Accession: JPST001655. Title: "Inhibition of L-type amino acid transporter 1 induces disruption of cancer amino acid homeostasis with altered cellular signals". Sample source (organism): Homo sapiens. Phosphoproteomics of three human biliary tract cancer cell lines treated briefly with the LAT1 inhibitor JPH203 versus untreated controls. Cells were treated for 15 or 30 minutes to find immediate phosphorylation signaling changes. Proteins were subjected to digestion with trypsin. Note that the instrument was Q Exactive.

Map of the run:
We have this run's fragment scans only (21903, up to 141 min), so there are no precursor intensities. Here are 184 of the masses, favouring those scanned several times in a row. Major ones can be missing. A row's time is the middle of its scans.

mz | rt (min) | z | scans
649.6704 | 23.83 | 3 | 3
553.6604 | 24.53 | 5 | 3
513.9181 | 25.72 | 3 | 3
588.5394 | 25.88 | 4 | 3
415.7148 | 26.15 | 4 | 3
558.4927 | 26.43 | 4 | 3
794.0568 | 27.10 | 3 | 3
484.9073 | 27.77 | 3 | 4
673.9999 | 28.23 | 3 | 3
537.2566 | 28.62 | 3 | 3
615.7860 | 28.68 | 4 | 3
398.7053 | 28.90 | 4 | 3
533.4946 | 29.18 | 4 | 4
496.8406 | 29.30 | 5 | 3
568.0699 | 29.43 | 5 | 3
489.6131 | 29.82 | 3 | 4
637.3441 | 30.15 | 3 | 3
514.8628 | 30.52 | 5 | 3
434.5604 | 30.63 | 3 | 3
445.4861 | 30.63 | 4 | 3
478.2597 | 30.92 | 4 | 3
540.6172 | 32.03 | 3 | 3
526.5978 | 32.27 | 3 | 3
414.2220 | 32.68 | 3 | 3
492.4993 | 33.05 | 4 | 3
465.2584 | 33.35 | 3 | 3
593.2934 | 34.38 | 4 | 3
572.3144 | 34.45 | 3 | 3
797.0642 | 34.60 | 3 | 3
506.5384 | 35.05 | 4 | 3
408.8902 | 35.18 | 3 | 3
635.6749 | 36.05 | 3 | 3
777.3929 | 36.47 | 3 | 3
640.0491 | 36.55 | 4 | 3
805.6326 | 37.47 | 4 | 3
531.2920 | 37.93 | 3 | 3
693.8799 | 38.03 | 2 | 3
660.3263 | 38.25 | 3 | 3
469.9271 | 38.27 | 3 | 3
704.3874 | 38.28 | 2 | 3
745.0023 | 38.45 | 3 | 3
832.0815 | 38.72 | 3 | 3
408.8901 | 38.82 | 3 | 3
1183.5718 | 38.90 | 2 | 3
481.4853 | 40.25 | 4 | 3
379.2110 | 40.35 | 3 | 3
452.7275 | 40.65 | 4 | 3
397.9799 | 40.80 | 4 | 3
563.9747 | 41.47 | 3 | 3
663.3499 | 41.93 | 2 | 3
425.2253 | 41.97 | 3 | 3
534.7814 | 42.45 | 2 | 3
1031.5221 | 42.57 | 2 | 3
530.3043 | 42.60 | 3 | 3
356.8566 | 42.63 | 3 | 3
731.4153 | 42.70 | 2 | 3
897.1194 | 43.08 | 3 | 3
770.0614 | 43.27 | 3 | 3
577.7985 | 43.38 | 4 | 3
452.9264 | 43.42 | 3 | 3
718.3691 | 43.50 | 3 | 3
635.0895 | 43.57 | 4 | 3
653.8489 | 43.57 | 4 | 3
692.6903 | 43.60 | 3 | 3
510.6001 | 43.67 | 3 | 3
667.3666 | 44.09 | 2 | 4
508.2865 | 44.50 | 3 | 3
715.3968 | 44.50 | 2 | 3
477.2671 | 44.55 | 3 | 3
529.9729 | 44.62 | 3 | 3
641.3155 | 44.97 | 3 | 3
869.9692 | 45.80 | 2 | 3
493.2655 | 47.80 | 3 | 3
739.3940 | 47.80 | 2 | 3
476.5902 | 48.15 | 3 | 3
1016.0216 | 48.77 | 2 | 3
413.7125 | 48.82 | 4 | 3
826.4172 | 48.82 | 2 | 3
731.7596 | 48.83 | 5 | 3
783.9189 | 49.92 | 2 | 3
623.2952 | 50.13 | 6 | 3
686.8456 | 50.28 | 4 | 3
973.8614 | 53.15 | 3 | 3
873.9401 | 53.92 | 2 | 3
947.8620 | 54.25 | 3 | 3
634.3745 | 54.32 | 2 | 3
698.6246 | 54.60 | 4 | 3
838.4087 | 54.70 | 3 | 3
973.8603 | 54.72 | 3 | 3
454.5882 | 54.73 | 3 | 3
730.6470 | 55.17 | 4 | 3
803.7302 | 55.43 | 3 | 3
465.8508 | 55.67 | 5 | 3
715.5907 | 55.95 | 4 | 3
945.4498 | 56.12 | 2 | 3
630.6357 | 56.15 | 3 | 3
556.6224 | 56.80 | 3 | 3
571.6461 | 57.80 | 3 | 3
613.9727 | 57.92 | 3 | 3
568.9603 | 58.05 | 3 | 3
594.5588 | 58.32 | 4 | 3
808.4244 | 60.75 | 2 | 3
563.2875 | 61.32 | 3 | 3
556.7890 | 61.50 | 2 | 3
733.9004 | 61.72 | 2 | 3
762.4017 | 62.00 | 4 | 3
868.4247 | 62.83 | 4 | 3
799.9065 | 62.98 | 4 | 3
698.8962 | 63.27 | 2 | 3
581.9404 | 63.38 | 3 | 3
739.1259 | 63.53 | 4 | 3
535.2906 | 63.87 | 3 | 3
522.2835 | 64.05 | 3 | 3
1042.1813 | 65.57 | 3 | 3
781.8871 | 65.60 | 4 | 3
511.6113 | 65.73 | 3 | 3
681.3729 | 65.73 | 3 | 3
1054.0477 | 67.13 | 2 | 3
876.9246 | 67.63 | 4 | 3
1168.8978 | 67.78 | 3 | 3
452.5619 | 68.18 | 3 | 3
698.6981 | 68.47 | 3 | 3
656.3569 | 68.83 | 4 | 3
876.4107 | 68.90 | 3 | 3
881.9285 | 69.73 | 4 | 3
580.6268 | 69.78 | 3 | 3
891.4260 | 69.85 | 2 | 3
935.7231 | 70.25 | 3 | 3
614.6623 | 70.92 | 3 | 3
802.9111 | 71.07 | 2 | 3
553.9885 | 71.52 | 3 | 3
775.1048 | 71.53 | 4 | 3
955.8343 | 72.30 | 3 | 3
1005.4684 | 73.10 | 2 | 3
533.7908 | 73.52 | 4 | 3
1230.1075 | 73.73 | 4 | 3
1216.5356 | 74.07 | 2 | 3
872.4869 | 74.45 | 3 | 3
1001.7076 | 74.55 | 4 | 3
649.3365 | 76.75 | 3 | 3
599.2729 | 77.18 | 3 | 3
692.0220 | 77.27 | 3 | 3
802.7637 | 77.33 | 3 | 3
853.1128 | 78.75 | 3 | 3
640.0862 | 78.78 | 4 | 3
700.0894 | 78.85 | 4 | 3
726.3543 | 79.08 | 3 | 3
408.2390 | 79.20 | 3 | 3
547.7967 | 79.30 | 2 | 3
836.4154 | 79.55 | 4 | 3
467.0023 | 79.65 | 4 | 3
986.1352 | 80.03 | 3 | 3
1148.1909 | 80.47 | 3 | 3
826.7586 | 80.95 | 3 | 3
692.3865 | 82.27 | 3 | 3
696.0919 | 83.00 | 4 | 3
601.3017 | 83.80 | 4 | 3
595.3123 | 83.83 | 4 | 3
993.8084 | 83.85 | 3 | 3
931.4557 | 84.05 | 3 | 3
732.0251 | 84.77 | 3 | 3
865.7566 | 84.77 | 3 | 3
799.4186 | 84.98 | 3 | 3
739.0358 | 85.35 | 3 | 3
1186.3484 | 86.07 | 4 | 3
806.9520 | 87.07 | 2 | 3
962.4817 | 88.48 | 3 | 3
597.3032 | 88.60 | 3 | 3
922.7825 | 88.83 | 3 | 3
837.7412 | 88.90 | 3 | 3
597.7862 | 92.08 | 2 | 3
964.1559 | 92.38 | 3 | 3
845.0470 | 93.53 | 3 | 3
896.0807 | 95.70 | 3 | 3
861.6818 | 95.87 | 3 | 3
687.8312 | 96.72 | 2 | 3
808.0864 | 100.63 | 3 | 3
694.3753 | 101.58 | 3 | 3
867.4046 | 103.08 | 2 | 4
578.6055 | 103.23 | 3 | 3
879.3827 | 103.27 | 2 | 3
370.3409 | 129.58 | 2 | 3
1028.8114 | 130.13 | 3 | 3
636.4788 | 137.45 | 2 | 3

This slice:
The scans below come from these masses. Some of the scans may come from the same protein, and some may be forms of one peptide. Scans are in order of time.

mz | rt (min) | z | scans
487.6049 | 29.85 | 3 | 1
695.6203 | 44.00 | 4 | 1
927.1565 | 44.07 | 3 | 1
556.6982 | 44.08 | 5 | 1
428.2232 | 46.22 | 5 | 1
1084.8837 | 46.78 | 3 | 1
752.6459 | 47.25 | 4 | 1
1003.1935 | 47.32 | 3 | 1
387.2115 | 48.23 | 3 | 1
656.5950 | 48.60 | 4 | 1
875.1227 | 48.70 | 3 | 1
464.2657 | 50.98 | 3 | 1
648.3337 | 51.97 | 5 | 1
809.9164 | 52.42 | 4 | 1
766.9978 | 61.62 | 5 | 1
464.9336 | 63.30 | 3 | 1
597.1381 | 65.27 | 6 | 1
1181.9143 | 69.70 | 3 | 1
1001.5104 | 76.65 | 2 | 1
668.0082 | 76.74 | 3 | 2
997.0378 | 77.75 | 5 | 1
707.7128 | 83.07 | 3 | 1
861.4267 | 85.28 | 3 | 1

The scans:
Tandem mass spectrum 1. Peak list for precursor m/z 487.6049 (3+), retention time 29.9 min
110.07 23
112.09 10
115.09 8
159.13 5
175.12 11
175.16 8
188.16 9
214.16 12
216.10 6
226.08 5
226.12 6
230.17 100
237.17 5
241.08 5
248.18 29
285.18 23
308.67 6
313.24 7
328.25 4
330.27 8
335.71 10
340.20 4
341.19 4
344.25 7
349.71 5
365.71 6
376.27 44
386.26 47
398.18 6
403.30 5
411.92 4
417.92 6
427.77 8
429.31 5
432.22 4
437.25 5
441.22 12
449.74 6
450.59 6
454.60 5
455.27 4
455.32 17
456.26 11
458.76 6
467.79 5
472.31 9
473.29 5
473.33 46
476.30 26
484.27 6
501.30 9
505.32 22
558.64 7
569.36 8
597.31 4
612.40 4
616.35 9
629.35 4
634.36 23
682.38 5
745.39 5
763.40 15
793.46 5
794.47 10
Assigned peaks: no ion series assigned
Peptide call: no reliable match

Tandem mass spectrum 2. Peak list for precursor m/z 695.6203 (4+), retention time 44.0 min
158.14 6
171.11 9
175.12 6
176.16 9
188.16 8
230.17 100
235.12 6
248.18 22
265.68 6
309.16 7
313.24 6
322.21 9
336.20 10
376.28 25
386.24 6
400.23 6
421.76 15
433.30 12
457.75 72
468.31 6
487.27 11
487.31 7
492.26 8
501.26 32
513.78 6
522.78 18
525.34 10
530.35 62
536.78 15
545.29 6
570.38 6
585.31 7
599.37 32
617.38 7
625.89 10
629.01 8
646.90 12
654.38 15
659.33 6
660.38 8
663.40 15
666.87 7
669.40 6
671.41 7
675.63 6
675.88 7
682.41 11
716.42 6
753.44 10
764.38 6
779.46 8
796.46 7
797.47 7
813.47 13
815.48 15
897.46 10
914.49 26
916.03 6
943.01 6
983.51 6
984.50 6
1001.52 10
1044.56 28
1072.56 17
Assigned peaks: 230.17 -> tag ion; 265.68 -> y3(2+); 336.20 -> b4(2+); 376.28 -> y1; 400.23 -> b5(2+); 433.30 -> y2; 457.75 -> b6(2+); 468.31 -> b2-NH3; 487.31 -> internal EK[TMT6plex]; 492.26 -> b7-H2O(2+); 501.26 -> b7(2+); 525.34 -> b3-NH3; 530.35 -> y3; 536.78 -> b8(2+); 585.31 -> b9(2+); 599.37 -> y4-H3PO4; 629.01 -> b13(3+); 654.38 -> b4-NH3; 716.42 -> internal TQEK[TMT6plex]; 764.38 -> b12(2+); 797.47 -> y6-H3PO4; 813.47 -> internal PTQEK[TMT6plex]; 897.46 -> b6-NH3; 914.49 -> b6; 943.01 -> b13(2+); 983.51 -> b7-H2O; 984.50 -> b7-NH3; 1001.52 -> b7; 1044.56 -> a8; 1072.56 -> b8
Peptide call: [TMT6plex]-RVGEQDSAPTQEK[TMT6plex]PTS[Phospho]PGK[TMT6plex]
Conf.: tentative, 45%
Close rivals: [TMT6plex]-RVGEQDSAPTQEK[TMT6plex]PT[Phospho]SPGK[TMT6plex] - speculative, 35%; [TMT6plex]-RVGEQDSAPT[Phospho]QEK[TMT6plex]PTSPGK[TMT6plex] - speculative, 20%

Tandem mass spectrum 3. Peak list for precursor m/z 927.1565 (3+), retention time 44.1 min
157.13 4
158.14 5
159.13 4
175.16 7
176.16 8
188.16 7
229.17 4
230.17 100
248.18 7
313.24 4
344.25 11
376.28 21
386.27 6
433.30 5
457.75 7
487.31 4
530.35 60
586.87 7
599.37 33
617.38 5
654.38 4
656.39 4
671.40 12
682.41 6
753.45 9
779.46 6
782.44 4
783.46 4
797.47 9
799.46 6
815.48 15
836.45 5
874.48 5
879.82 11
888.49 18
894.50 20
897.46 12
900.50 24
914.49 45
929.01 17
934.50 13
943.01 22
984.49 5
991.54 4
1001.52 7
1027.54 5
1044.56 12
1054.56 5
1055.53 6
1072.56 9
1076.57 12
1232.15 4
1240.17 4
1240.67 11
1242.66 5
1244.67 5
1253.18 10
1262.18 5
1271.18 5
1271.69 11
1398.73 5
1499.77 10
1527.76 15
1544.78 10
Assigned peaks: 230.17 -> tag ion; 376.28 -> y1; 386.27 -> b1; 433.30 -> y2; 457.75 -> b6(2+); 487.31 -> internal EK[TMT6plex]; 530.35 -> y3; 599.37 -> y4-H3PO4; 654.38 -> b4-NH3; 671.40 -> b4; 782.44 -> b5-NH3; 797.47 -> y6-H3PO4; 799.46 -> b5; 894.50 -> precursor-H3PO4(3+); 897.46 -> b6-NH3; 914.49 -> b6; 934.50 -> b13-NH3(2+); 943.01 -> b13(2+); 984.49 -> b7-NH3; 991.54 -> b14(2+); 1001.52 -> b7; 1044.56 -> a8; 1055.53 -> b8-NH3; 1072.56 -> b8; 1076.57 -> b16-H3PO4(2+); 1398.73 -> b11; 1499.77 -> a12; 1527.76 -> b12
Peptide call: [TMT6plex]-RVGEQDSAPTQEK[TMT6plex]PTS[Phospho]PGK[TMT6plex]
Conf.: tentative, 60%
Close rivals: [TMT6plex]-RVGEQDSAPTQEK[TMT6plex]PT[Phospho]SPGK[TMT6plex] - speculative, 35%

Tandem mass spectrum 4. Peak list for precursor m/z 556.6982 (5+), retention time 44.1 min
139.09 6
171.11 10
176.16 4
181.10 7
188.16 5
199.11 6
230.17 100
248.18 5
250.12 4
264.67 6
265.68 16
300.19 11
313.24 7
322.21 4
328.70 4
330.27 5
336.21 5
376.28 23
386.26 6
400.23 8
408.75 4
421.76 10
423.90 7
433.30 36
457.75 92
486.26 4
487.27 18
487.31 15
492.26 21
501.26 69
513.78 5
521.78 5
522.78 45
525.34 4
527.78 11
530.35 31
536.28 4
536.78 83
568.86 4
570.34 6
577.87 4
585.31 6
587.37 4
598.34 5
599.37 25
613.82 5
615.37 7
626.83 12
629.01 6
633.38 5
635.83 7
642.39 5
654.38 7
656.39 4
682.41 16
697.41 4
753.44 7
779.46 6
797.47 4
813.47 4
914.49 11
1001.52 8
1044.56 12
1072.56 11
Assigned peaks: 171.11 -> internal PT-CO; 181.10 -> internal PT-H2O; 199.11 -> internal PT; 230.17 -> tag ion; 265.68 -> y3(2+); 300.19 -> y4-H3PO4(2+); 336.21 -> b4(2+); 376.28 -> y1; 400.23 -> b5(2+); 433.30 -> y2; 457.75 -> b6(2+); 487.31 -> internal EK[TMT6plex]; 492.26 -> b7-H2O(2+); 501.26 -> b7(2+); 525.34 -> b3-NH3; 527.78 -> b8-H2O(2+); 530.35 -> y3; 536.78 -> b8(2+); 577.87 -> y7-H3PO4(2+); 585.31 -> b9(2+); 599.37 -> y4-H3PO4; 615.37 -> internal QEK[TMT6plex]; 626.83 -> b10-H2O(2+); 629.01 -> b13(3+); 635.83 -> b10(2+); 642.39 -> y8-H3PO4(2+); 654.38 -> b4-NH3; 797.47 -> y6-H3PO4; 813.47 -> internal PTQEK[TMT6plex]; 914.49 -> b6; 1001.52 -> b7; 1044.56 -> a8; 1072.56 -> b8
Peptide call: [TMT6plex]-RVGEQDSAPTQEK[TMT6plex]PTS[Phospho]PGK[TMT6plex]
Conf.: firm, 98%

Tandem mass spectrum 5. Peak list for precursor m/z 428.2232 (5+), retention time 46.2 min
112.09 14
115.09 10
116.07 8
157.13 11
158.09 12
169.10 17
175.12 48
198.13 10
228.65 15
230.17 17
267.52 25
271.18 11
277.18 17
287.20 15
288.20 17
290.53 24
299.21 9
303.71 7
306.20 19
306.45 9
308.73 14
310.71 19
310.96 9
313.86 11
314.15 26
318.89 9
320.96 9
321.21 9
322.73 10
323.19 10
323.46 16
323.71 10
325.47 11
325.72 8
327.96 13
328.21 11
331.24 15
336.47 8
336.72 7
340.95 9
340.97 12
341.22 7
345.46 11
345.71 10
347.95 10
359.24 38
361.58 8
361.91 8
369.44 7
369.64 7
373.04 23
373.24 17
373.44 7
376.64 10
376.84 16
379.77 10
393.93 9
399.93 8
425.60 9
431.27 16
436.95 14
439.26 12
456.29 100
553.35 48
Assigned peaks: 112.09 -> imm(R-NH3); 158.09 -> y1-NH3; 175.12 -> y1; 228.65 -> y4(2+); 230.17 -> tag ion; 277.18 -> y5(2+); 359.24 -> y3; 439.26 -> y4-NH3; 456.29 -> y4; 553.35 -> y5
Peptide call: [TMT6plex]-M[Oxidation]YSY[Phospho]PARVPPPPPIAR
Conf.: tentative, 40%
Close rivals: [TMT6plex]-M[Oxidation]Y[Phospho]SYPARVPPPPPIAR - speculative, 30%; [TMT6plex]-M[Oxidation]YS[Phospho]YPARVPPPPPIAR - speculative, 20%

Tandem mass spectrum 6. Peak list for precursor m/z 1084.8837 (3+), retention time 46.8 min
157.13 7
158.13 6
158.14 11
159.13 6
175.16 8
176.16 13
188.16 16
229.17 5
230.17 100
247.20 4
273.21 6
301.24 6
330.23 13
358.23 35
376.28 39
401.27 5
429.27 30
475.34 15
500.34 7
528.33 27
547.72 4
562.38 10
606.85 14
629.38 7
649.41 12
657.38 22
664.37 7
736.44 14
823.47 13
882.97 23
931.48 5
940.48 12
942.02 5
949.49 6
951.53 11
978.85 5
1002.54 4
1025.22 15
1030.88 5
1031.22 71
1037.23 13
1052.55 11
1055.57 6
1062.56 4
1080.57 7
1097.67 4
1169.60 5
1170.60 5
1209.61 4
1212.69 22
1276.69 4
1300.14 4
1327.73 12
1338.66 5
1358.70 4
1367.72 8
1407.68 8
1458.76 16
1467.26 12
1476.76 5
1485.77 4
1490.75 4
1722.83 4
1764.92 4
Assigned peaks: 230.17 -> tag ion; 330.23 -> a1; 358.23 -> b1; 376.28 -> y1; 401.27 -> a2; 429.27 -> b2; 475.34 -> y2; 500.34 -> a3; 528.33 -> b3; 562.38 -> y3; 629.38 -> a4; 649.41 -> y4; 657.38 -> b4; 736.44 -> y5; 823.47 -> y6; 882.97 -> y12-H3PO4(2+); 940.48 -> y13-H3PO4(2+); 949.49 -> b10-NH3(2+); 951.53 -> y7; 1062.56 -> y8-H2O; 1080.57 -> y8; 1097.67 -> b6-CH4SO; 1209.61 -> y9; 1338.66 -> y10; 1407.68 -> y11-H3PO4
Peptide call: [TMT6plex]-QAVEM[Oxidation]K[TMT6plex]NDK[TMT6plex]S[Phospho]EEEQSSSSVK[TMT6plex]
Conf.: firm, 99%

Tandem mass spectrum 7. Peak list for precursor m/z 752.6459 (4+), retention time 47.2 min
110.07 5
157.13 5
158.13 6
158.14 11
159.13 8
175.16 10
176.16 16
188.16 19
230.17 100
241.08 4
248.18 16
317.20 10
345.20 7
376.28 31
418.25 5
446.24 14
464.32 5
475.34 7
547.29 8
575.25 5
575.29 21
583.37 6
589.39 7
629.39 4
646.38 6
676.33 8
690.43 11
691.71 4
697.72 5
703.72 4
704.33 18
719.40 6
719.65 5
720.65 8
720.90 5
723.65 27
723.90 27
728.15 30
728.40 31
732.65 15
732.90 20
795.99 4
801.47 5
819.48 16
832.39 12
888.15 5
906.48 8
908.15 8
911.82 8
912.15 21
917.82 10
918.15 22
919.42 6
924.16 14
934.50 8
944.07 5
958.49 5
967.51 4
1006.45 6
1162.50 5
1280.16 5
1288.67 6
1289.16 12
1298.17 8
Assigned peaks: 230.17 -> tag ion; 317.20 -> b1; 376.28 -> y1; 418.25 -> a2; 446.24 -> b2; 475.34 -> y2; 547.29 -> a3; 575.29 -> b3; 583.37 -> y9(3+); 589.39 -> y3; 646.38 -> y7(2+); 676.33 -> a4; 690.43 -> y4; 704.33 -> b4; 728.15 -> precursor-H3PO4(4+); 728.40 -> precursor-H3PO4(4+) 13C; 801.47 -> y5-H2O; 819.48 -> y5; 832.39 -> b5; 919.42 -> b6; 934.50 -> y6; 1006.45 -> b7; 1162.50 -> b9-H3PO4
Peptide call: [TMT6plex]-SEEEQSSSS[Phospho]VK[TMT6plex]K[TMT6plex]DETNVK[TMT6plex]
Conf.: tentative, 50%
Close rivals: [TMT6plex]-SEEEQSSS[Phospho]SVK[TMT6plex]K[TMT6plex]DETNVK[TMT6plex] - tentative, 45%; [TMT6plex]-SEEEQSS[Phospho]SSVK[TMT6plex]K[TMT6plex]DETNVK[TMT6plex] - speculative, 5%

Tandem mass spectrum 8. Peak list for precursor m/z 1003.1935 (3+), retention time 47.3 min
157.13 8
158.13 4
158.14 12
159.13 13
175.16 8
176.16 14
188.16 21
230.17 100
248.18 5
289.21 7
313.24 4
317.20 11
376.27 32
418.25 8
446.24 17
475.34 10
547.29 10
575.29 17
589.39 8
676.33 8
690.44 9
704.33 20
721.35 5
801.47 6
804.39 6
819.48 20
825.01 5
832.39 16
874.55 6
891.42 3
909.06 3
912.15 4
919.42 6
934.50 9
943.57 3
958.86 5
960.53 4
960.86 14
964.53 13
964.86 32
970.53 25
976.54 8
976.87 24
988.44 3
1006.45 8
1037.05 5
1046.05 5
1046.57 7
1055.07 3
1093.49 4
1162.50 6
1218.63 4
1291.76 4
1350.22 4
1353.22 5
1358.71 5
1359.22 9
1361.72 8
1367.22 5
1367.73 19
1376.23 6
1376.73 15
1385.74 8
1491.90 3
Assigned peaks: 230.17 -> tag ion; 289.21 -> a1; 317.20 -> b1; 376.27 -> y1; 418.25 -> a2; 446.24 -> b2; 475.34 -> y2; 547.29 -> a3; 575.29 -> b3; 589.39 -> y3; 676.33 -> a4; 690.44 -> y4; 704.33 -> b4; 801.47 -> y5-H2O; 804.39 -> a5; 819.48 -> y5; 825.01 -> y8(2+); 832.39 -> b5; 874.55 -> y9(2+); 891.42 -> a6; 909.06 -> y10-H3PO4(2+); 919.42 -> b6; 934.50 -> y6; 970.53 -> precursor-H3PO4(3+); 988.44 -> b7-H2O; 1006.45 -> b7; 1046.05 -> b13-H3PO4(2+); 1093.49 -> b8; 1162.50 -> b9-H3PO4; 1291.76 -> y7
Peptide call: [TMT6plex]-SEEEQSSSS[Phospho]VK[TMT6plex]K[TMT6plex]DETNVK[TMT6plex]
Conf.: firm, 98%

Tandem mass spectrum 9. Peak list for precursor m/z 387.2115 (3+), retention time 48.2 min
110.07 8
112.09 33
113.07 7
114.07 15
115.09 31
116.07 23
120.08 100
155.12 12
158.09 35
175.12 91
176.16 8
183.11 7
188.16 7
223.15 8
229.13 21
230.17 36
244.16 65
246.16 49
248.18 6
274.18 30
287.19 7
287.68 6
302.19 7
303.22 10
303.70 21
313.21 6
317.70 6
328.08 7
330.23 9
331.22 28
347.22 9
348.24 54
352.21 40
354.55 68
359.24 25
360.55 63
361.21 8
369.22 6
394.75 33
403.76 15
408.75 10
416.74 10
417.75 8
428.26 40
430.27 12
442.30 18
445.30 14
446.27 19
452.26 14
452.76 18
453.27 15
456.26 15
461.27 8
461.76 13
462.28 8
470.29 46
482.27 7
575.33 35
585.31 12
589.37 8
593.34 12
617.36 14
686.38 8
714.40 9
Assigned peaks: 112.09 -> imm(R-NH3); 120.08 -> imm(F); 158.09 -> y1-NH3; 175.12 -> y1; 229.13 -> y2-NH3; 230.17 -> tag ion; 244.16 -> b2(2+); 246.16 -> y2; 303.22 -> a1; 317.70 -> b3(2+); 331.22 -> b1; 352.21 -> b4-H3PO4(2+); 354.55 -> precursor-H3PO4(3+); 359.24 -> y3; 408.75 -> b5-H3PO4(2+); 428.26 -> y4-H3PO4; 470.29 -> b2-NH3; 575.33 -> y5-H3PO4; 617.36 -> b3-NH3
Peptide call: [TMT6plex]-TRFS[Phospho]LAR
Conf.: firm, 99%

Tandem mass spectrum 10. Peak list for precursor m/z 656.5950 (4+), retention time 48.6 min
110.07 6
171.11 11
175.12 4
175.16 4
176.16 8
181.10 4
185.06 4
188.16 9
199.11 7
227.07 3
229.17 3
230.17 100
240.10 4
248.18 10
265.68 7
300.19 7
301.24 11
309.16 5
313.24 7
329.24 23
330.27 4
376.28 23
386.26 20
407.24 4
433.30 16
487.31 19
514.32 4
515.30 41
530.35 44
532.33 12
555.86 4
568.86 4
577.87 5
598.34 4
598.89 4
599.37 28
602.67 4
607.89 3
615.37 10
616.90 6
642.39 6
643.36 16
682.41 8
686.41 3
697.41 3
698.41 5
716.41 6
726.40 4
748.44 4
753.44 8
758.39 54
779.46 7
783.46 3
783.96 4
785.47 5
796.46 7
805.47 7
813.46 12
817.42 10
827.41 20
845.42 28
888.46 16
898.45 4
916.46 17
Against scan 4, the neutral mass is about 156.10 Da lighter. The peaks in common include that scan's y1, y2, y3 and y3(2+). Shifted by that mass: that scan's b6 to 758.39 (b5 here), b7 to 845.42 (b6 here), b8 to 916.46 (b7 here).
Assigned peaks: 171.11 -> internal PT-CO; 181.10 -> internal PT-H2O; 199.11 -> internal PT; 230.17 -> tag ion; 265.68 -> y3(2+); 300.19 -> y4-H3PO4(2+); 301.24 -> a1; 329.24 -> b1; 376.28 -> y1; 386.26 -> b2; 433.30 -> y2; 487.31 -> a3; 515.30 -> b3; 530.35 -> y3; 577.87 -> y7-H3PO4(2+); 599.37 -> y4-H3PO4; 615.37 -> a4; 642.39 -> y8-H3PO4(2+); 643.36 -> b4; 716.41 -> internal TQEK[TMT6plex]; 758.39 -> b5; 805.47 -> y11-H3PO4(2+); 813.46 -> internal PTQEK[TMT6plex]; 817.42 -> a6; 827.41 -> b6-H2O; 845.42 -> b6; 888.46 -> a7; 898.45 -> b7-H2O; 916.46 -> b7
Peptide call: [TMT6plex]-VGEQDSAPTQEK[TMT6plex]PTS[Phospho]PGK[TMT6plex]
Conf.: firm, 98%

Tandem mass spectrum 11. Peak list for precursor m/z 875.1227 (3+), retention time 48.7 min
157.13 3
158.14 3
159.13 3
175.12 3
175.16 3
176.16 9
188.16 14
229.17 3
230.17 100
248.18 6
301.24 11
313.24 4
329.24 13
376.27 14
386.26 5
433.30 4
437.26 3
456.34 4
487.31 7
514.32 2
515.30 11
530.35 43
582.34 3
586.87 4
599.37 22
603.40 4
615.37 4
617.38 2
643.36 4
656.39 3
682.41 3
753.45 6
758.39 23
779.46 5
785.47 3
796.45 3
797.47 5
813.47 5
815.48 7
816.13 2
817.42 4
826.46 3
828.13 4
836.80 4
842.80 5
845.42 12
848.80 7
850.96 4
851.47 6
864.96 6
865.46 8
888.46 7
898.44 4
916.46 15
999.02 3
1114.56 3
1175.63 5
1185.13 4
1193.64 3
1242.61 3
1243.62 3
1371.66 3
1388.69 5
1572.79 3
Same neutral mass as scan 10, at another charge and at about the same time. Recurring here: that scan's b3, b4, b5, b6, b7, y1, y2 and y3.
Assigned peaks: 230.17 -> tag ion; 301.24 -> a1; 329.24 -> b1; 376.27 -> y1; 386.26 -> b2; 433.30 -> y2; 487.31 -> a3; 515.30 -> b3; 530.35 -> y3; 599.37 -> y4-H3PO4; 615.37 -> a4; 643.36 -> b4; 758.39 -> b5; 797.47 -> y6-H3PO4; 813.47 -> internal PTQEK[TMT6plex]; 817.42 -> a6; 845.42 -> b6; 864.96 -> b12(2+); 865.46 -> b12(2+) 13C; 888.46 -> a7; 898.44 -> b7-H2O; 916.46 -> b7; 1114.56 -> b9; 1242.61 -> b10; 1371.66 -> b11
Peptide call: [TMT6plex]-VGEQDSAPTQEK[TMT6plex]PTS[Phospho]PGK[TMT6plex]
Conf.: fair, 65%
Close rivals: [TMT6plex]-VGEQDSAPTQEK[TMT6plex]PT[Phospho]SPGK[TMT6plex] - speculative, 30%

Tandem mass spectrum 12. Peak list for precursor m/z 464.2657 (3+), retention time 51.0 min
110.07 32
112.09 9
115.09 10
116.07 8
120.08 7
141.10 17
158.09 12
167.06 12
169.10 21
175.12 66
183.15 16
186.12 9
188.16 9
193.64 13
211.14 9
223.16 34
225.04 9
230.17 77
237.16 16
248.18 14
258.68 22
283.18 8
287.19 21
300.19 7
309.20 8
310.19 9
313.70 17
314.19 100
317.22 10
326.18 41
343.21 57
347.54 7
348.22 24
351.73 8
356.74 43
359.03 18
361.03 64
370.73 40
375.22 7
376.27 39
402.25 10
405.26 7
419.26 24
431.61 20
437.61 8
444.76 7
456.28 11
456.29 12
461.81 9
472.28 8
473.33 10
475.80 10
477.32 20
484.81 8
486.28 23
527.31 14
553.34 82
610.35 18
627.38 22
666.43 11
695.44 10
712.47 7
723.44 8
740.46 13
Assigned peaks: 112.09 -> imm(R-NH3); 141.10 -> internal PA-CO; 158.09 -> y1-NH3; 169.10 -> internal PA; 175.12 -> y1; 183.15 -> internal LP-CO; 193.64 -> b1(2+); 211.14 -> internal LP; 230.17 -> tag ion; 237.16 -> b2(2+); 314.19 -> b4-H3PO4(2+); 326.18 -> y3-NH3; 343.21 -> y3; 370.73 -> b5-H3PO4(2+); 419.26 -> b6-H3PO4(2+); 431.61 -> precursor-H3PO4(3+); 456.28 -> b2-NH3; 456.29 -> y4; 475.80 -> b7-H3PO4(2+); 527.31 -> b3-NH3; 553.34 -> y5; 627.38 -> b4-H3PO4; 666.43 -> y6; 740.46 -> b5-H3PO4
Peptide call: [TMT6plex]-RSAT[Phospho]LPLPAR
Conf.: firm, 99%

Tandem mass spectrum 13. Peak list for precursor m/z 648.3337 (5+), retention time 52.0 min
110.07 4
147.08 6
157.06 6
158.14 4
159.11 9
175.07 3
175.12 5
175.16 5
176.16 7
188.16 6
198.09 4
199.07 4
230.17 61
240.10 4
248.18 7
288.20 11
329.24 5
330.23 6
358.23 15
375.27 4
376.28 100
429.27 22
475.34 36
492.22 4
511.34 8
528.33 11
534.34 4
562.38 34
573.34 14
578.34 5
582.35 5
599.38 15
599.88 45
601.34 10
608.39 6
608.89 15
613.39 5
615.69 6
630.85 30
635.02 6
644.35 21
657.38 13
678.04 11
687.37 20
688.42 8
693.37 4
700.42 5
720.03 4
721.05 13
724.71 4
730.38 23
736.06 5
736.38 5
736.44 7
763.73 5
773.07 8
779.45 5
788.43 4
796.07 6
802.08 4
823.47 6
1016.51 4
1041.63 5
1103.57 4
Assigned peaks: 230.17 -> tag ion; 330.23 -> a1; 358.23 -> b1; 376.28 -> y1; 429.27 -> b2; 475.34 -> y2; 528.33 -> b3; 562.38 -> y3; 573.34 -> b6(2+); 657.38 -> b4; 736.44 -> y5; 823.47 -> y6
Peptide call: [TMT6plex]-QAVEMK[TMT6plex]NDK[TMT6plex]S[Phospho]EEEQSSSSVK[TMT6plex] as its M+1 isotope
Conf.: tentative, 50%
Close rivals: [TMT6plex]-QAVEMK[TMT6plex]N[Deamidated]DK[TMT6plex]SEEEQS[Phospho]SSSVK[TMT6plex] - speculative, 30%; [TMT6plex]-QAVEMK[TMT6plex]NDK[TMT6plex]SEEEQS[Phospho]SSSVK[TMT6plex] as its M+1 isotope - speculative, 10%

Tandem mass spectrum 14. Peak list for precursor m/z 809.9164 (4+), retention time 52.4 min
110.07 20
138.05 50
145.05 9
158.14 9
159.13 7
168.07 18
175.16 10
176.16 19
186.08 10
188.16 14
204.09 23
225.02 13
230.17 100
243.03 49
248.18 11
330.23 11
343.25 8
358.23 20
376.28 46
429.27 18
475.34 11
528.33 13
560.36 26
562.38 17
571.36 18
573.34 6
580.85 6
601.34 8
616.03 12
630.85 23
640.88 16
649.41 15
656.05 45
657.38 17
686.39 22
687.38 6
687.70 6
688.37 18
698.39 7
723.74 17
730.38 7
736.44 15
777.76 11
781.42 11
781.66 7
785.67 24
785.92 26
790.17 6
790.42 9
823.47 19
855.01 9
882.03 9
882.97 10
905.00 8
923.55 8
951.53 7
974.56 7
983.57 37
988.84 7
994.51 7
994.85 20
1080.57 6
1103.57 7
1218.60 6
Relative to scan 6, the neutral mass is about 15.99 Da lighter. Recurring here: that scan's y1, y2, y3, y4, y5, y6, y7 and y8.
Assigned peaks: 230.17 -> tag ion; 330.23 -> a1; 358.23 -> b1; 376.28 -> y1; 429.27 -> b2; 475.34 -> y2; 528.33 -> b3; 562.38 -> y3; 573.34 -> b6(2+); 649.41 -> y4; 657.38 -> b4; 736.44 -> y5; 823.47 -> y6; 882.97 -> y12-H3PO4(2+); 951.53 -> y7; 1080.57 -> y8
Peptide call: [TMT6plex]-QAVEMK[TMT6plex]NDK[TMT6plex]S[Phospho]EEEQSSSSVK[TMT6plex]
Conf.: firm, 98%

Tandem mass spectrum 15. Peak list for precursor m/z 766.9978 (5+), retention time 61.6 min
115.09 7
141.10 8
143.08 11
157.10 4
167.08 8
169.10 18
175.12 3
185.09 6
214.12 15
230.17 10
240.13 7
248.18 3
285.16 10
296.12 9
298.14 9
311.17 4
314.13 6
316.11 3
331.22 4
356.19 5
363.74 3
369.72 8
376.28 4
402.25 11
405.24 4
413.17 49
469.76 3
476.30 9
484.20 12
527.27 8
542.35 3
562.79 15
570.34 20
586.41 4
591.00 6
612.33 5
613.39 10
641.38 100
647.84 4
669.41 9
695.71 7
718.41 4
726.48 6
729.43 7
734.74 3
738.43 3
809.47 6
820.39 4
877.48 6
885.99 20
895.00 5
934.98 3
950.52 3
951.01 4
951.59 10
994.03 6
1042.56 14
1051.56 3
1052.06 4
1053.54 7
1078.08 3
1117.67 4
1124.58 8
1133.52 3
Assigned peaks: 115.09 -> internal AA-CO; 141.10 -> internal AP-CO; 143.08 -> internal AA; 157.10 -> internal PS-CO; 167.08 -> internal PS-H2O; 169.10 -> internal AP; 175.12 -> y1; 185.09 -> internal PS; 214.12 -> internal AAA; 230.17 -> tag ion; 240.13 -> internal APA; 285.16 -> internal AAAA; 296.12 -> internal PSE-H2O; 298.14 -> internal PAE; 311.17 -> internal APAA; 314.13 -> internal PSE; 316.11 -> internal AED; 331.22 -> b1; 363.74 -> y4(2+); 402.25 -> b2; 413.17 -> internal PAED; 476.30 -> y6(2+); 484.20 -> internal PAEDA; 542.35 -> a4; 570.34 -> b4; 613.39 -> a5; 641.38 -> b5; 726.48 -> y4; 729.43 -> y11-H3PO4(2+); 738.43 -> b6; 809.47 -> b7; 885.99 -> y14-H3PO4(2+); 934.98 -> y14(2+); 950.52 -> y15-H3PO4(2+); 951.01 -> y15-H3PO4(2+) 13C; 951.59 -> y6; 994.03 -> y16-H3PO4(2+); 1042.56 -> y17-H3PO4(2+); 1053.54 -> b9; 1078.08 -> y18-H3PO4(2+); 1117.67 -> y8-H3PO4; 1124.58 -> b10
Peptide call: [TMT6plex]-TAPAAPAEDAVAAAAAAPSEPSEPSRPS[Phospho]PQPK[TMT6plex]PR
Conf.: good, 95%

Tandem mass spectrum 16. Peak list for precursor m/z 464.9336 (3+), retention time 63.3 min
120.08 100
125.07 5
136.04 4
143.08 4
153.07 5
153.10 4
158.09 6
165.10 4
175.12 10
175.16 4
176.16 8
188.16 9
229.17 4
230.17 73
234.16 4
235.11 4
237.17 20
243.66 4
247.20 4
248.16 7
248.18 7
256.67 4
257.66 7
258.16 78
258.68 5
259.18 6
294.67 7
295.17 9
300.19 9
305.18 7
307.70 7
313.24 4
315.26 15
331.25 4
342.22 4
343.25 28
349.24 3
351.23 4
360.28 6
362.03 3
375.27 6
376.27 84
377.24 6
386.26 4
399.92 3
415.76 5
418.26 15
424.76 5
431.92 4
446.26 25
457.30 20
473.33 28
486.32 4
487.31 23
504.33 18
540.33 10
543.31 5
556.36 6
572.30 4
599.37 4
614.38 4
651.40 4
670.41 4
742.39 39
Assigned peaks: 120.08 -> imm(F); 230.17 -> tag ion; 315.26 -> a1; 343.25 -> b1; 376.27 -> y1; 457.30 -> b2; 486.32 -> y2-H2O; 487.31 -> y2-NH3; 504.33 -> y2; 540.33 -> b3; 651.40 -> y3; 742.39 -> b5
Peptide call: [TMT6plex]-LNT[Dehydrated]SDFQK[TMT6plex]
Conf.: tentative, 55%
Close rivals: [TMT6plex]-LNTS[Dehydrated]DFQK[TMT6plex] - speculative, 35%

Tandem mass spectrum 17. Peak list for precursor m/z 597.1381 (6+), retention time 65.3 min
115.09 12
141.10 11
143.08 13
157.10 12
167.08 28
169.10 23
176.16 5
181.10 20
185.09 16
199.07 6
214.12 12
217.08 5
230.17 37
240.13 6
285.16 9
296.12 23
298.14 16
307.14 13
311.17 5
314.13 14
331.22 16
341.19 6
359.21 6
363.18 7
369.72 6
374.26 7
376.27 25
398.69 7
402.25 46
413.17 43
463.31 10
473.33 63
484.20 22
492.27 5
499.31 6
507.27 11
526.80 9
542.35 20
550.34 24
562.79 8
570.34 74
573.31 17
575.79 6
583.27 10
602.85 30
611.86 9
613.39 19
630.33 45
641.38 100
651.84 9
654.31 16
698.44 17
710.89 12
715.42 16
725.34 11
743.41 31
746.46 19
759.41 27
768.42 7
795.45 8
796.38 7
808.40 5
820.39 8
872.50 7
Relative to scan 15, this peptide measures about 253.17 Da lighter. Shared peaks include scan 15's b1, b2, b4 and b5. Moved by the same mass, divided by the ion's charge: scan 15's y6 to 698.44 (y4 here), y14(2+) to 808.40 (y12(2+) here).
Assigned peaks: 214.12 -> internal AAA; 230.17 -> tag ion; 240.13 -> internal APA; 285.16 -> internal AAAA; 296.12 -> internal PSE-H2O; 298.14 -> internal PAE; 311.17 -> internal APAA; 314.13 -> internal PSE; 331.22 -> b1; 341.19 -> internal PSR; 374.26 -> a2; 376.27 -> y1; 402.25 -> b2; 413.17 -> internal PAED; 473.33 -> y2; 484.20 -> internal PAEDA; 499.31 -> b3; 542.35 -> a4; 570.34 -> b4; 583.27 -> internal PAEDAV; 602.85 -> y9-H3PO4(2+); 613.39 -> a5; 641.38 -> b5; 651.84 -> y9(2+); 698.44 -> y4; 710.89 -> y11-H3PO4(2+); 759.41 -> y12-H3PO4(2+); 808.40 -> y12(2+)
Peptide call: [TMT6plex]-TAPAAPAEDAVAAAAAAPSEPSEPSRPS[Phospho]PQPK[TMT6plex]
Conf.: fair, 70%
Close rivals: [TMT6plex]-TAPAAPAEDAVAAAAAAPSEPSEPS[Phospho]RPSPQPK[TMT6plex] - speculative, 20%

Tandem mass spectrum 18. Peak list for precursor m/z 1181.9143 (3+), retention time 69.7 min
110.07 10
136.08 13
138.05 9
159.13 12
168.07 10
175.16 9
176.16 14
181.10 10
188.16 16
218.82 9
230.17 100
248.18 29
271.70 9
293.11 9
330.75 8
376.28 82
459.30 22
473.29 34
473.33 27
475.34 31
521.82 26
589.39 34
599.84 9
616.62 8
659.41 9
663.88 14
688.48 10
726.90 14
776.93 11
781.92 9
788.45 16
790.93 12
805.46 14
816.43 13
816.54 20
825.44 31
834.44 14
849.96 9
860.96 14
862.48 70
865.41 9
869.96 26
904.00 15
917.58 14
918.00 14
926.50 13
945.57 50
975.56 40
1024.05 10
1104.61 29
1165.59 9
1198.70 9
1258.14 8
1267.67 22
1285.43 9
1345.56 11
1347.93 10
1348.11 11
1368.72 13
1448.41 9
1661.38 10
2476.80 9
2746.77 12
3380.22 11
Assigned peaks: 136.08 -> imm(Y); 230.17 -> tag ion; 293.11 -> internal YE; 376.28 -> y1; 473.29 -> b4(2+); 475.34 -> y2; 521.82 -> b5(2+); 589.39 -> y3; 599.84 -> b7-H3PO4(2+); 663.88 -> b8-H3PO4(2+); 688.48 -> b2; 805.46 -> y5; 816.54 -> b3; 862.48 -> y6; 917.58 -> a4; 945.57 -> b4; 975.56 -> y7; 1104.61 -> y8; 1267.67 -> y9; 1368.72 -> y10
Peptide call: [TMT6plex]-TK[TMT6plex]QEPSS[Phospho]QGSQS[Phospho]ALQTYELGSENVK[TMT6plex]
Conf.: speculative, 30%
Close rivals: [TMT6plex]-TK[TMT6plex]QEPSS[Phospho]QGS[Phospho]QSALQTYELGSENVK[TMT6plex] - speculative, 25%; [TMT6plex]-TK[TMT6plex]QEPS[Phospho]SQGSQS[Phospho]ALQTYELGSENVK[TMT6plex] - speculative, 20%; [TMT6plex]-TK[TMT6plex]QEPS[Phospho]SQGS[Phospho]QSALQTYELGSENVK[TMT6plex] - speculative, 15%

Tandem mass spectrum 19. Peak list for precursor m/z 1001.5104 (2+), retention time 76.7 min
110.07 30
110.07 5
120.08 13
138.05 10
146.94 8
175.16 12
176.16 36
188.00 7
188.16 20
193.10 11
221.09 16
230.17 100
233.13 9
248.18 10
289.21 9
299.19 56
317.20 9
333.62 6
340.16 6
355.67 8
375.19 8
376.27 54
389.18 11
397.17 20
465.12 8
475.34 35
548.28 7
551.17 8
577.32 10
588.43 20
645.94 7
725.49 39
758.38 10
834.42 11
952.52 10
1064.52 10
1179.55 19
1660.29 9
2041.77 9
Assigned peaks: 110.07 -> imm(H); 120.08 -> imm(F); 230.17 -> tag ion; 289.21 -> a1; 317.20 -> b1; 376.27 -> y1; 389.18 -> internal PYQ; 475.34 -> y2; 577.32 -> b3; 588.43 -> y3; 725.49 -> y4; 834.42 -> b5; 952.52 -> precursor-H3PO4(2+); 1064.52 -> b7-H3PO4; 1179.55 -> b8-H3PO4
Peptide call: [TMT6plex]-SPYQEFT[Phospho]DHLVK[TMT6plex]
Conf.: tentative, 55%
Close rivals: [TMT6plex]-S[Phospho]PYQEFTDHLVK[TMT6plex] - tentative, 40%

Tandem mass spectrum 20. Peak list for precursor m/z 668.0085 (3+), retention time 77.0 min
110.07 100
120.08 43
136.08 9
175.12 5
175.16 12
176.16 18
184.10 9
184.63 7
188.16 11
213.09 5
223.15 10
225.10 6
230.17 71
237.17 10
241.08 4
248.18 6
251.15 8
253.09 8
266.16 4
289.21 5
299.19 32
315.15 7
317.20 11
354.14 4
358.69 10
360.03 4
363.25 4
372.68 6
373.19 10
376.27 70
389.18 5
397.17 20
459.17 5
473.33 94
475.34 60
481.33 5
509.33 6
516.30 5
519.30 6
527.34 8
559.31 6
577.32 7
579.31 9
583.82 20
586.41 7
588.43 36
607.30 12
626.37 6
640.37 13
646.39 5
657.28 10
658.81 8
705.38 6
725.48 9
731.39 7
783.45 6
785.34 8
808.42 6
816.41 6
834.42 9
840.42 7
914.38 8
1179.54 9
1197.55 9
Assigned peaks: 110.07 -> imm(H); 120.08 -> imm(F); 136.08 -> imm(Y); 223.15 -> internal HL-CO; 225.10 -> internal DH-CO; 230.17 -> tag ion; 251.15 -> internal HL; 253.09 -> internal DH; 354.14 -> internal TDH; 363.25 -> y4(2+); 376.27 -> y1; 389.18 -> internal PYQ; 397.17 -> b1; 475.34 -> y2; 559.31 -> b3-H3PO4; 588.43 -> y3; 657.28 -> b3; 658.81 -> b9-H3PO4(2+); 725.48 -> y4; 785.34 -> b4; 816.41 -> b5-H3PO4; 914.38 -> b5; 1179.54 -> b8-H3PO4
Peptide call: [TMT6plex]-S[Phospho]PYQEFTDHLVK[TMT6plex]
Conf.: firm, 98%

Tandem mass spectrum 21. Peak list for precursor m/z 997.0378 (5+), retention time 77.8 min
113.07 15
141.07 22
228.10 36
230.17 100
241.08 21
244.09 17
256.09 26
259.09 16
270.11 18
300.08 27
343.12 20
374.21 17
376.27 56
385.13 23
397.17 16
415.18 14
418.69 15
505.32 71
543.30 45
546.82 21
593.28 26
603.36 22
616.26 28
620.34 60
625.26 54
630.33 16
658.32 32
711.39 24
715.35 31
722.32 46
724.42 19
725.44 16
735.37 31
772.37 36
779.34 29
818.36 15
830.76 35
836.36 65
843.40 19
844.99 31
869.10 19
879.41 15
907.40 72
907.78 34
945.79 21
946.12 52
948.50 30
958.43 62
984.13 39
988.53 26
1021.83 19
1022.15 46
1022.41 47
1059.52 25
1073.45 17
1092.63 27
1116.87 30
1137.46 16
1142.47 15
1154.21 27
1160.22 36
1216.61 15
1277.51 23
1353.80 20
Assigned peaks: 230.17 -> tag ion; 241.08 -> internal EE-H2O; 244.09 -> internal NE; 259.09 -> internal EE; 376.27 -> y1; 415.18 -> internal EGDL; 505.32 -> y2; 546.82 -> y5(2+); 593.28 -> b3; 603.36 -> y6(2+); 620.34 -> y3; 658.32 -> b4-CH4SO; 711.39 -> y14(3+); 715.35 -> b5-CH4SO; 722.32 -> b4; 724.42 -> y8(2+); 735.37 -> y4; 772.37 -> b6-CH4SO; 779.34 -> b5; 818.36 -> b6-H2O; 830.76 -> y17(3+); 836.36 -> b6; 843.40 -> b7-CH4SO; 844.99 -> y10(2+); 869.10 -> y18(3+); 879.41 -> a7; 907.40 -> b7; 945.79 -> y20(3+); 946.12 -> y20(3+) 13C; 958.43 -> b8-CH4SO; 984.13 -> y21(3+); 988.53 -> y13(2+); 1021.83 -> y22(3+); 1022.15 -> y22(3+) 13C; 1059.52 -> y23(3+); 1073.45 -> b9-CH4SO; 1092.63 -> y5; 1116.87 -> y25(3+); 1137.46 -> b9; 1277.51 -> b11-H3PO4
Peptide call: [TMT6plex]-M[Oxidation]ESEGGADDS[Phospho]AEEGDLLDDDDNEDRGDDQLELIK[TMT6plex]DDEK[TMT6plex]
Conf.: firm, 99%

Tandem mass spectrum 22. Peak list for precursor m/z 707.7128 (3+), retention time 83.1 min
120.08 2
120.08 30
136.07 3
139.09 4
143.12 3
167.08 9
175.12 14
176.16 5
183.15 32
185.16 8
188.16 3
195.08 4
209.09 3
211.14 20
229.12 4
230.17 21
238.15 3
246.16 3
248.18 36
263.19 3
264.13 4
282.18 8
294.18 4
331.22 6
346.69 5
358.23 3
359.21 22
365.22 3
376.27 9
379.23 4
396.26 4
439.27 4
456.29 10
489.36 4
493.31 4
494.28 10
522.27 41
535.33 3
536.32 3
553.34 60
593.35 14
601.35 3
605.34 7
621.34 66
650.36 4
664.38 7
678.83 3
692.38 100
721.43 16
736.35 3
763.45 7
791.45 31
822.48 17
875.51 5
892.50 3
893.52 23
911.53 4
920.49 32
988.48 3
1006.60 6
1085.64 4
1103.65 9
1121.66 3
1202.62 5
Assigned peaks: 136.07 -> imm(Y); 175.12 -> y1; 183.15 -> internal PL-CO; 211.14 -> internal PL; 229.12 -> internal VE; 230.17 -> tag ion; 246.16 -> y2; 282.18 -> internal PLA; 331.22 -> a1; 359.21 -> b1; 379.23 -> internal PPLA; 439.27 -> y4-NH3; 456.29 -> y4; 494.28 -> a2; 522.27 -> b2; 536.32 -> y5-NH3; 553.34 -> y5; 593.35 -> a3; 621.34 -> b3; 664.38 -> a4; 692.38 -> b4; 721.43 -> y7-H3PO4; 763.45 -> a5; 791.45 -> b5; 822.48 -> y8-H3PO4; 892.50 -> a6; 893.52 -> y9-H3PO4; 920.49 -> b6; 1006.60 -> y10-H3PO4; 1103.65 -> y11-H3PO4
Peptide call: [TMT6plex]-EYVAVEPLATVS[Phospho]PPLAR
Conf.: firm, 99%

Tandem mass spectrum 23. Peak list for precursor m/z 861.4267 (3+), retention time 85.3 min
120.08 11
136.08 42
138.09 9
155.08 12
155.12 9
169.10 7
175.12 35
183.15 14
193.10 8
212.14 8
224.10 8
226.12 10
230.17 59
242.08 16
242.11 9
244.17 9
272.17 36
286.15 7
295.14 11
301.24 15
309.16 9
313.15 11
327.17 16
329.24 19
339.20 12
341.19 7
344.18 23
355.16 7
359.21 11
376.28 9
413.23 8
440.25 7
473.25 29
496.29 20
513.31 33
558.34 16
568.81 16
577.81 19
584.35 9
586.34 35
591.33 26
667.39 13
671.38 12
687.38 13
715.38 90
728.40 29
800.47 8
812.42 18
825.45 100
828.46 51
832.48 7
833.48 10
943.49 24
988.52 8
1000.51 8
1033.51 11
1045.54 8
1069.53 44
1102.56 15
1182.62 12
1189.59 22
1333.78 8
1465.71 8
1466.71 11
Assigned peaks: 136.08 -> imm(Y); 155.08 -> internal PG; 169.10 -> internal AP; 175.12 -> y1; 224.10 -> internal PGS-H2O; 230.17 -> tag ion; 242.11 -> internal PGS; 286.15 -> y2-NH3; 313.15 -> internal PGSA; 339.20 -> internal PLQ; 359.21 -> b1; 413.23 -> y8(2+); 473.25 -> b2; 496.29 -> y4-NH3; 513.31 -> y4; 558.34 -> a3; 584.35 -> y5; 586.34 -> b3; 671.38 -> y6; 687.38 -> a4; 715.38 -> b4; 728.40 -> y7; 800.47 -> a5; 825.45 -> y8; 828.46 -> b5; 943.49 -> b6; 988.52 -> y9; 1000.51 -> b7; 1045.54 -> y10; 1069.53 -> b8-H3PO4; 1102.56 -> y11; 1182.62 -> b9-H3PO4; 1189.59 -> y12
Peptide call: [TMT6plex]-ENLELN[Deamidated]GS[Phospho]ILSGGYPGSAPLQR
Conf.: good, 90%

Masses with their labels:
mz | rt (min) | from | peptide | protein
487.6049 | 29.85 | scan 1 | unknown | -
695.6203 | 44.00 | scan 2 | [TMT6plex]-RVGEQDSAPTQEK[TMT6plex]PTS[Phospho]PGK[TMT6plex] (site uncertain) | SORBS1
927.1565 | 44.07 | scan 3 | [TMT6plex]-RVGEQDSAPTQEK[TMT6plex]PTS[Phospho]PGK[TMT6plex] (site uncertain) | SORBS1
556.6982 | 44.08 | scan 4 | [TMT6plex]-RVGEQDSAPTQEK[TMT6plex]PTS[Phospho]PGK[TMT6plex] | SORBS1
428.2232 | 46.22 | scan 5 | [TMT6plex]-M[Oxidation]YSY[Phospho]PARVPPPPPIAR (site uncertain) | HNRNPC
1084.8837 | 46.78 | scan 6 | [TMT6plex]-QAVEM[Oxidation]K[TMT6plex]NDK[TMT6plex]S[Phospho]EEEQSSSSVK[TMT6plex] | HNRNPC
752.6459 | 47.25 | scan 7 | [TMT6plex]-SEEEQSSSS[Phospho]VK[TMT6plex]K[TMT6plex]DETNVK[TMT6plex] (site uncertain) | HNRNPC
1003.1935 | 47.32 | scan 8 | [TMT6plex]-SEEEQSSSS[Phospho]VK[TMT6plex]K[TMT6plex]DETNVK[TMT6plex] | HNRNPC
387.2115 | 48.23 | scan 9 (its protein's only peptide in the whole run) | [TMT6plex]-TRFS[Phospho]LAR | TFRC (rests on one peptide)
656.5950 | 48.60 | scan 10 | [TMT6plex]-VGEQDSAPTQEK[TMT6plex]PTS[Phospho]PGK[TMT6plex] | SORBS1
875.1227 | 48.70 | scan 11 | [TMT6plex]-VGEQDSAPTQEK[TMT6plex]PTS[Phospho]PGK[TMT6plex] (site uncertain) | SORBS1
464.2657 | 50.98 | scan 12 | [TMT6plex]-RSAT[Phospho]LPLPAR | SORBS1
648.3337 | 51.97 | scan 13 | [TMT6plex]-QAVEMK[TMT6plex]NDK[TMT6plex]S[Phospho]EEEQSSSSVK[TMT6plex] as its M+1 isotope (modification uncertain) | HNRNPC
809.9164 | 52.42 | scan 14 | [TMT6plex]-QAVEMK[TMT6plex]NDK[TMT6plex]S[Phospho]EEEQSSSSVK[TMT6plex] | HNRNPC
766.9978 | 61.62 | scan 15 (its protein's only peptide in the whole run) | [TMT6plex]-TAPAAPAEDAVAAAAAAPSEPSEPSRPS[Phospho]PQPK[TMT6plex]PR | PHLDA2 (rests on one peptide)
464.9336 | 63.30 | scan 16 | [TMT6plex]-LNT[Dehydrated]SDFQK[TMT6plex] (site uncertain) | AKT1S1 (or a close relative)
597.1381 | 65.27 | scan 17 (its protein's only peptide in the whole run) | [TMT6plex]-TAPAAPAEDAVAAAAAAPSEPSEPSRPS[Phospho]PQPK[TMT6plex] (site uncertain) | PHLDA2 (rests on one peptide)
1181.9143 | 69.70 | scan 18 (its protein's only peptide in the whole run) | [TMT6plex]-TK[TMT6plex]QEPSS[Phospho]QGSQS[Phospho]ALQTYELGSENVK[TMT6plex] (site uncertain) | TMEM154 (rests on one peptide)
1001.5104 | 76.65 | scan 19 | [TMT6plex]-SPYQEFT[Phospho]DHLVK[TMT6plex] (site uncertain) | RPS2
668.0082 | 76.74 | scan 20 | [TMT6plex]-S[Phospho]PYQEFTDHLVK[TMT6plex] | RPS2
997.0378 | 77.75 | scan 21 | [TMT6plex]-M[Oxidation]ESEGGADDS[Phospho]AEEGDLLDDDDNEDRGDDQLELIK[TMT6plex]DDEK[TMT6plex] | HNRNPC
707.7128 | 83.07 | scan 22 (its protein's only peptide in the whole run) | [TMT6plex]-EYVAVEPLATVS[Phospho]PPLAR | PLD2 (rests on one peptide)
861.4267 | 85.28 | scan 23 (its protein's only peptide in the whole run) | [TMT6plex]-ENLELN[Deamidated]GS[Phospho]ILSGGYPGSAPLQR | PRC1 (rests on one peptide)

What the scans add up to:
- Scans 2, 3, 4, 10, 11 and 12: 3 peptides of Sorbin and SH3 domain-containing protein 1 (SORBS1, Q9BX66). These scans cover residues 335-353 and 494-503 of its 1292 residues.
- Scans 5, 6, 7, 8, 13, 14 and 21: 4 peptides of Heterogeneous nuclear ribonucleoproteins C1/C2 (HNRNPC, P07910). These scans cover residues 136-151 and 224-288 of its 306 residues.
- Scans 15 and 17: 2 peptides of Pleckstrin homology-like domain family A member 2 (PHLDA2, Q53GA4). These scans cover residues 117-150 of its 152 residues.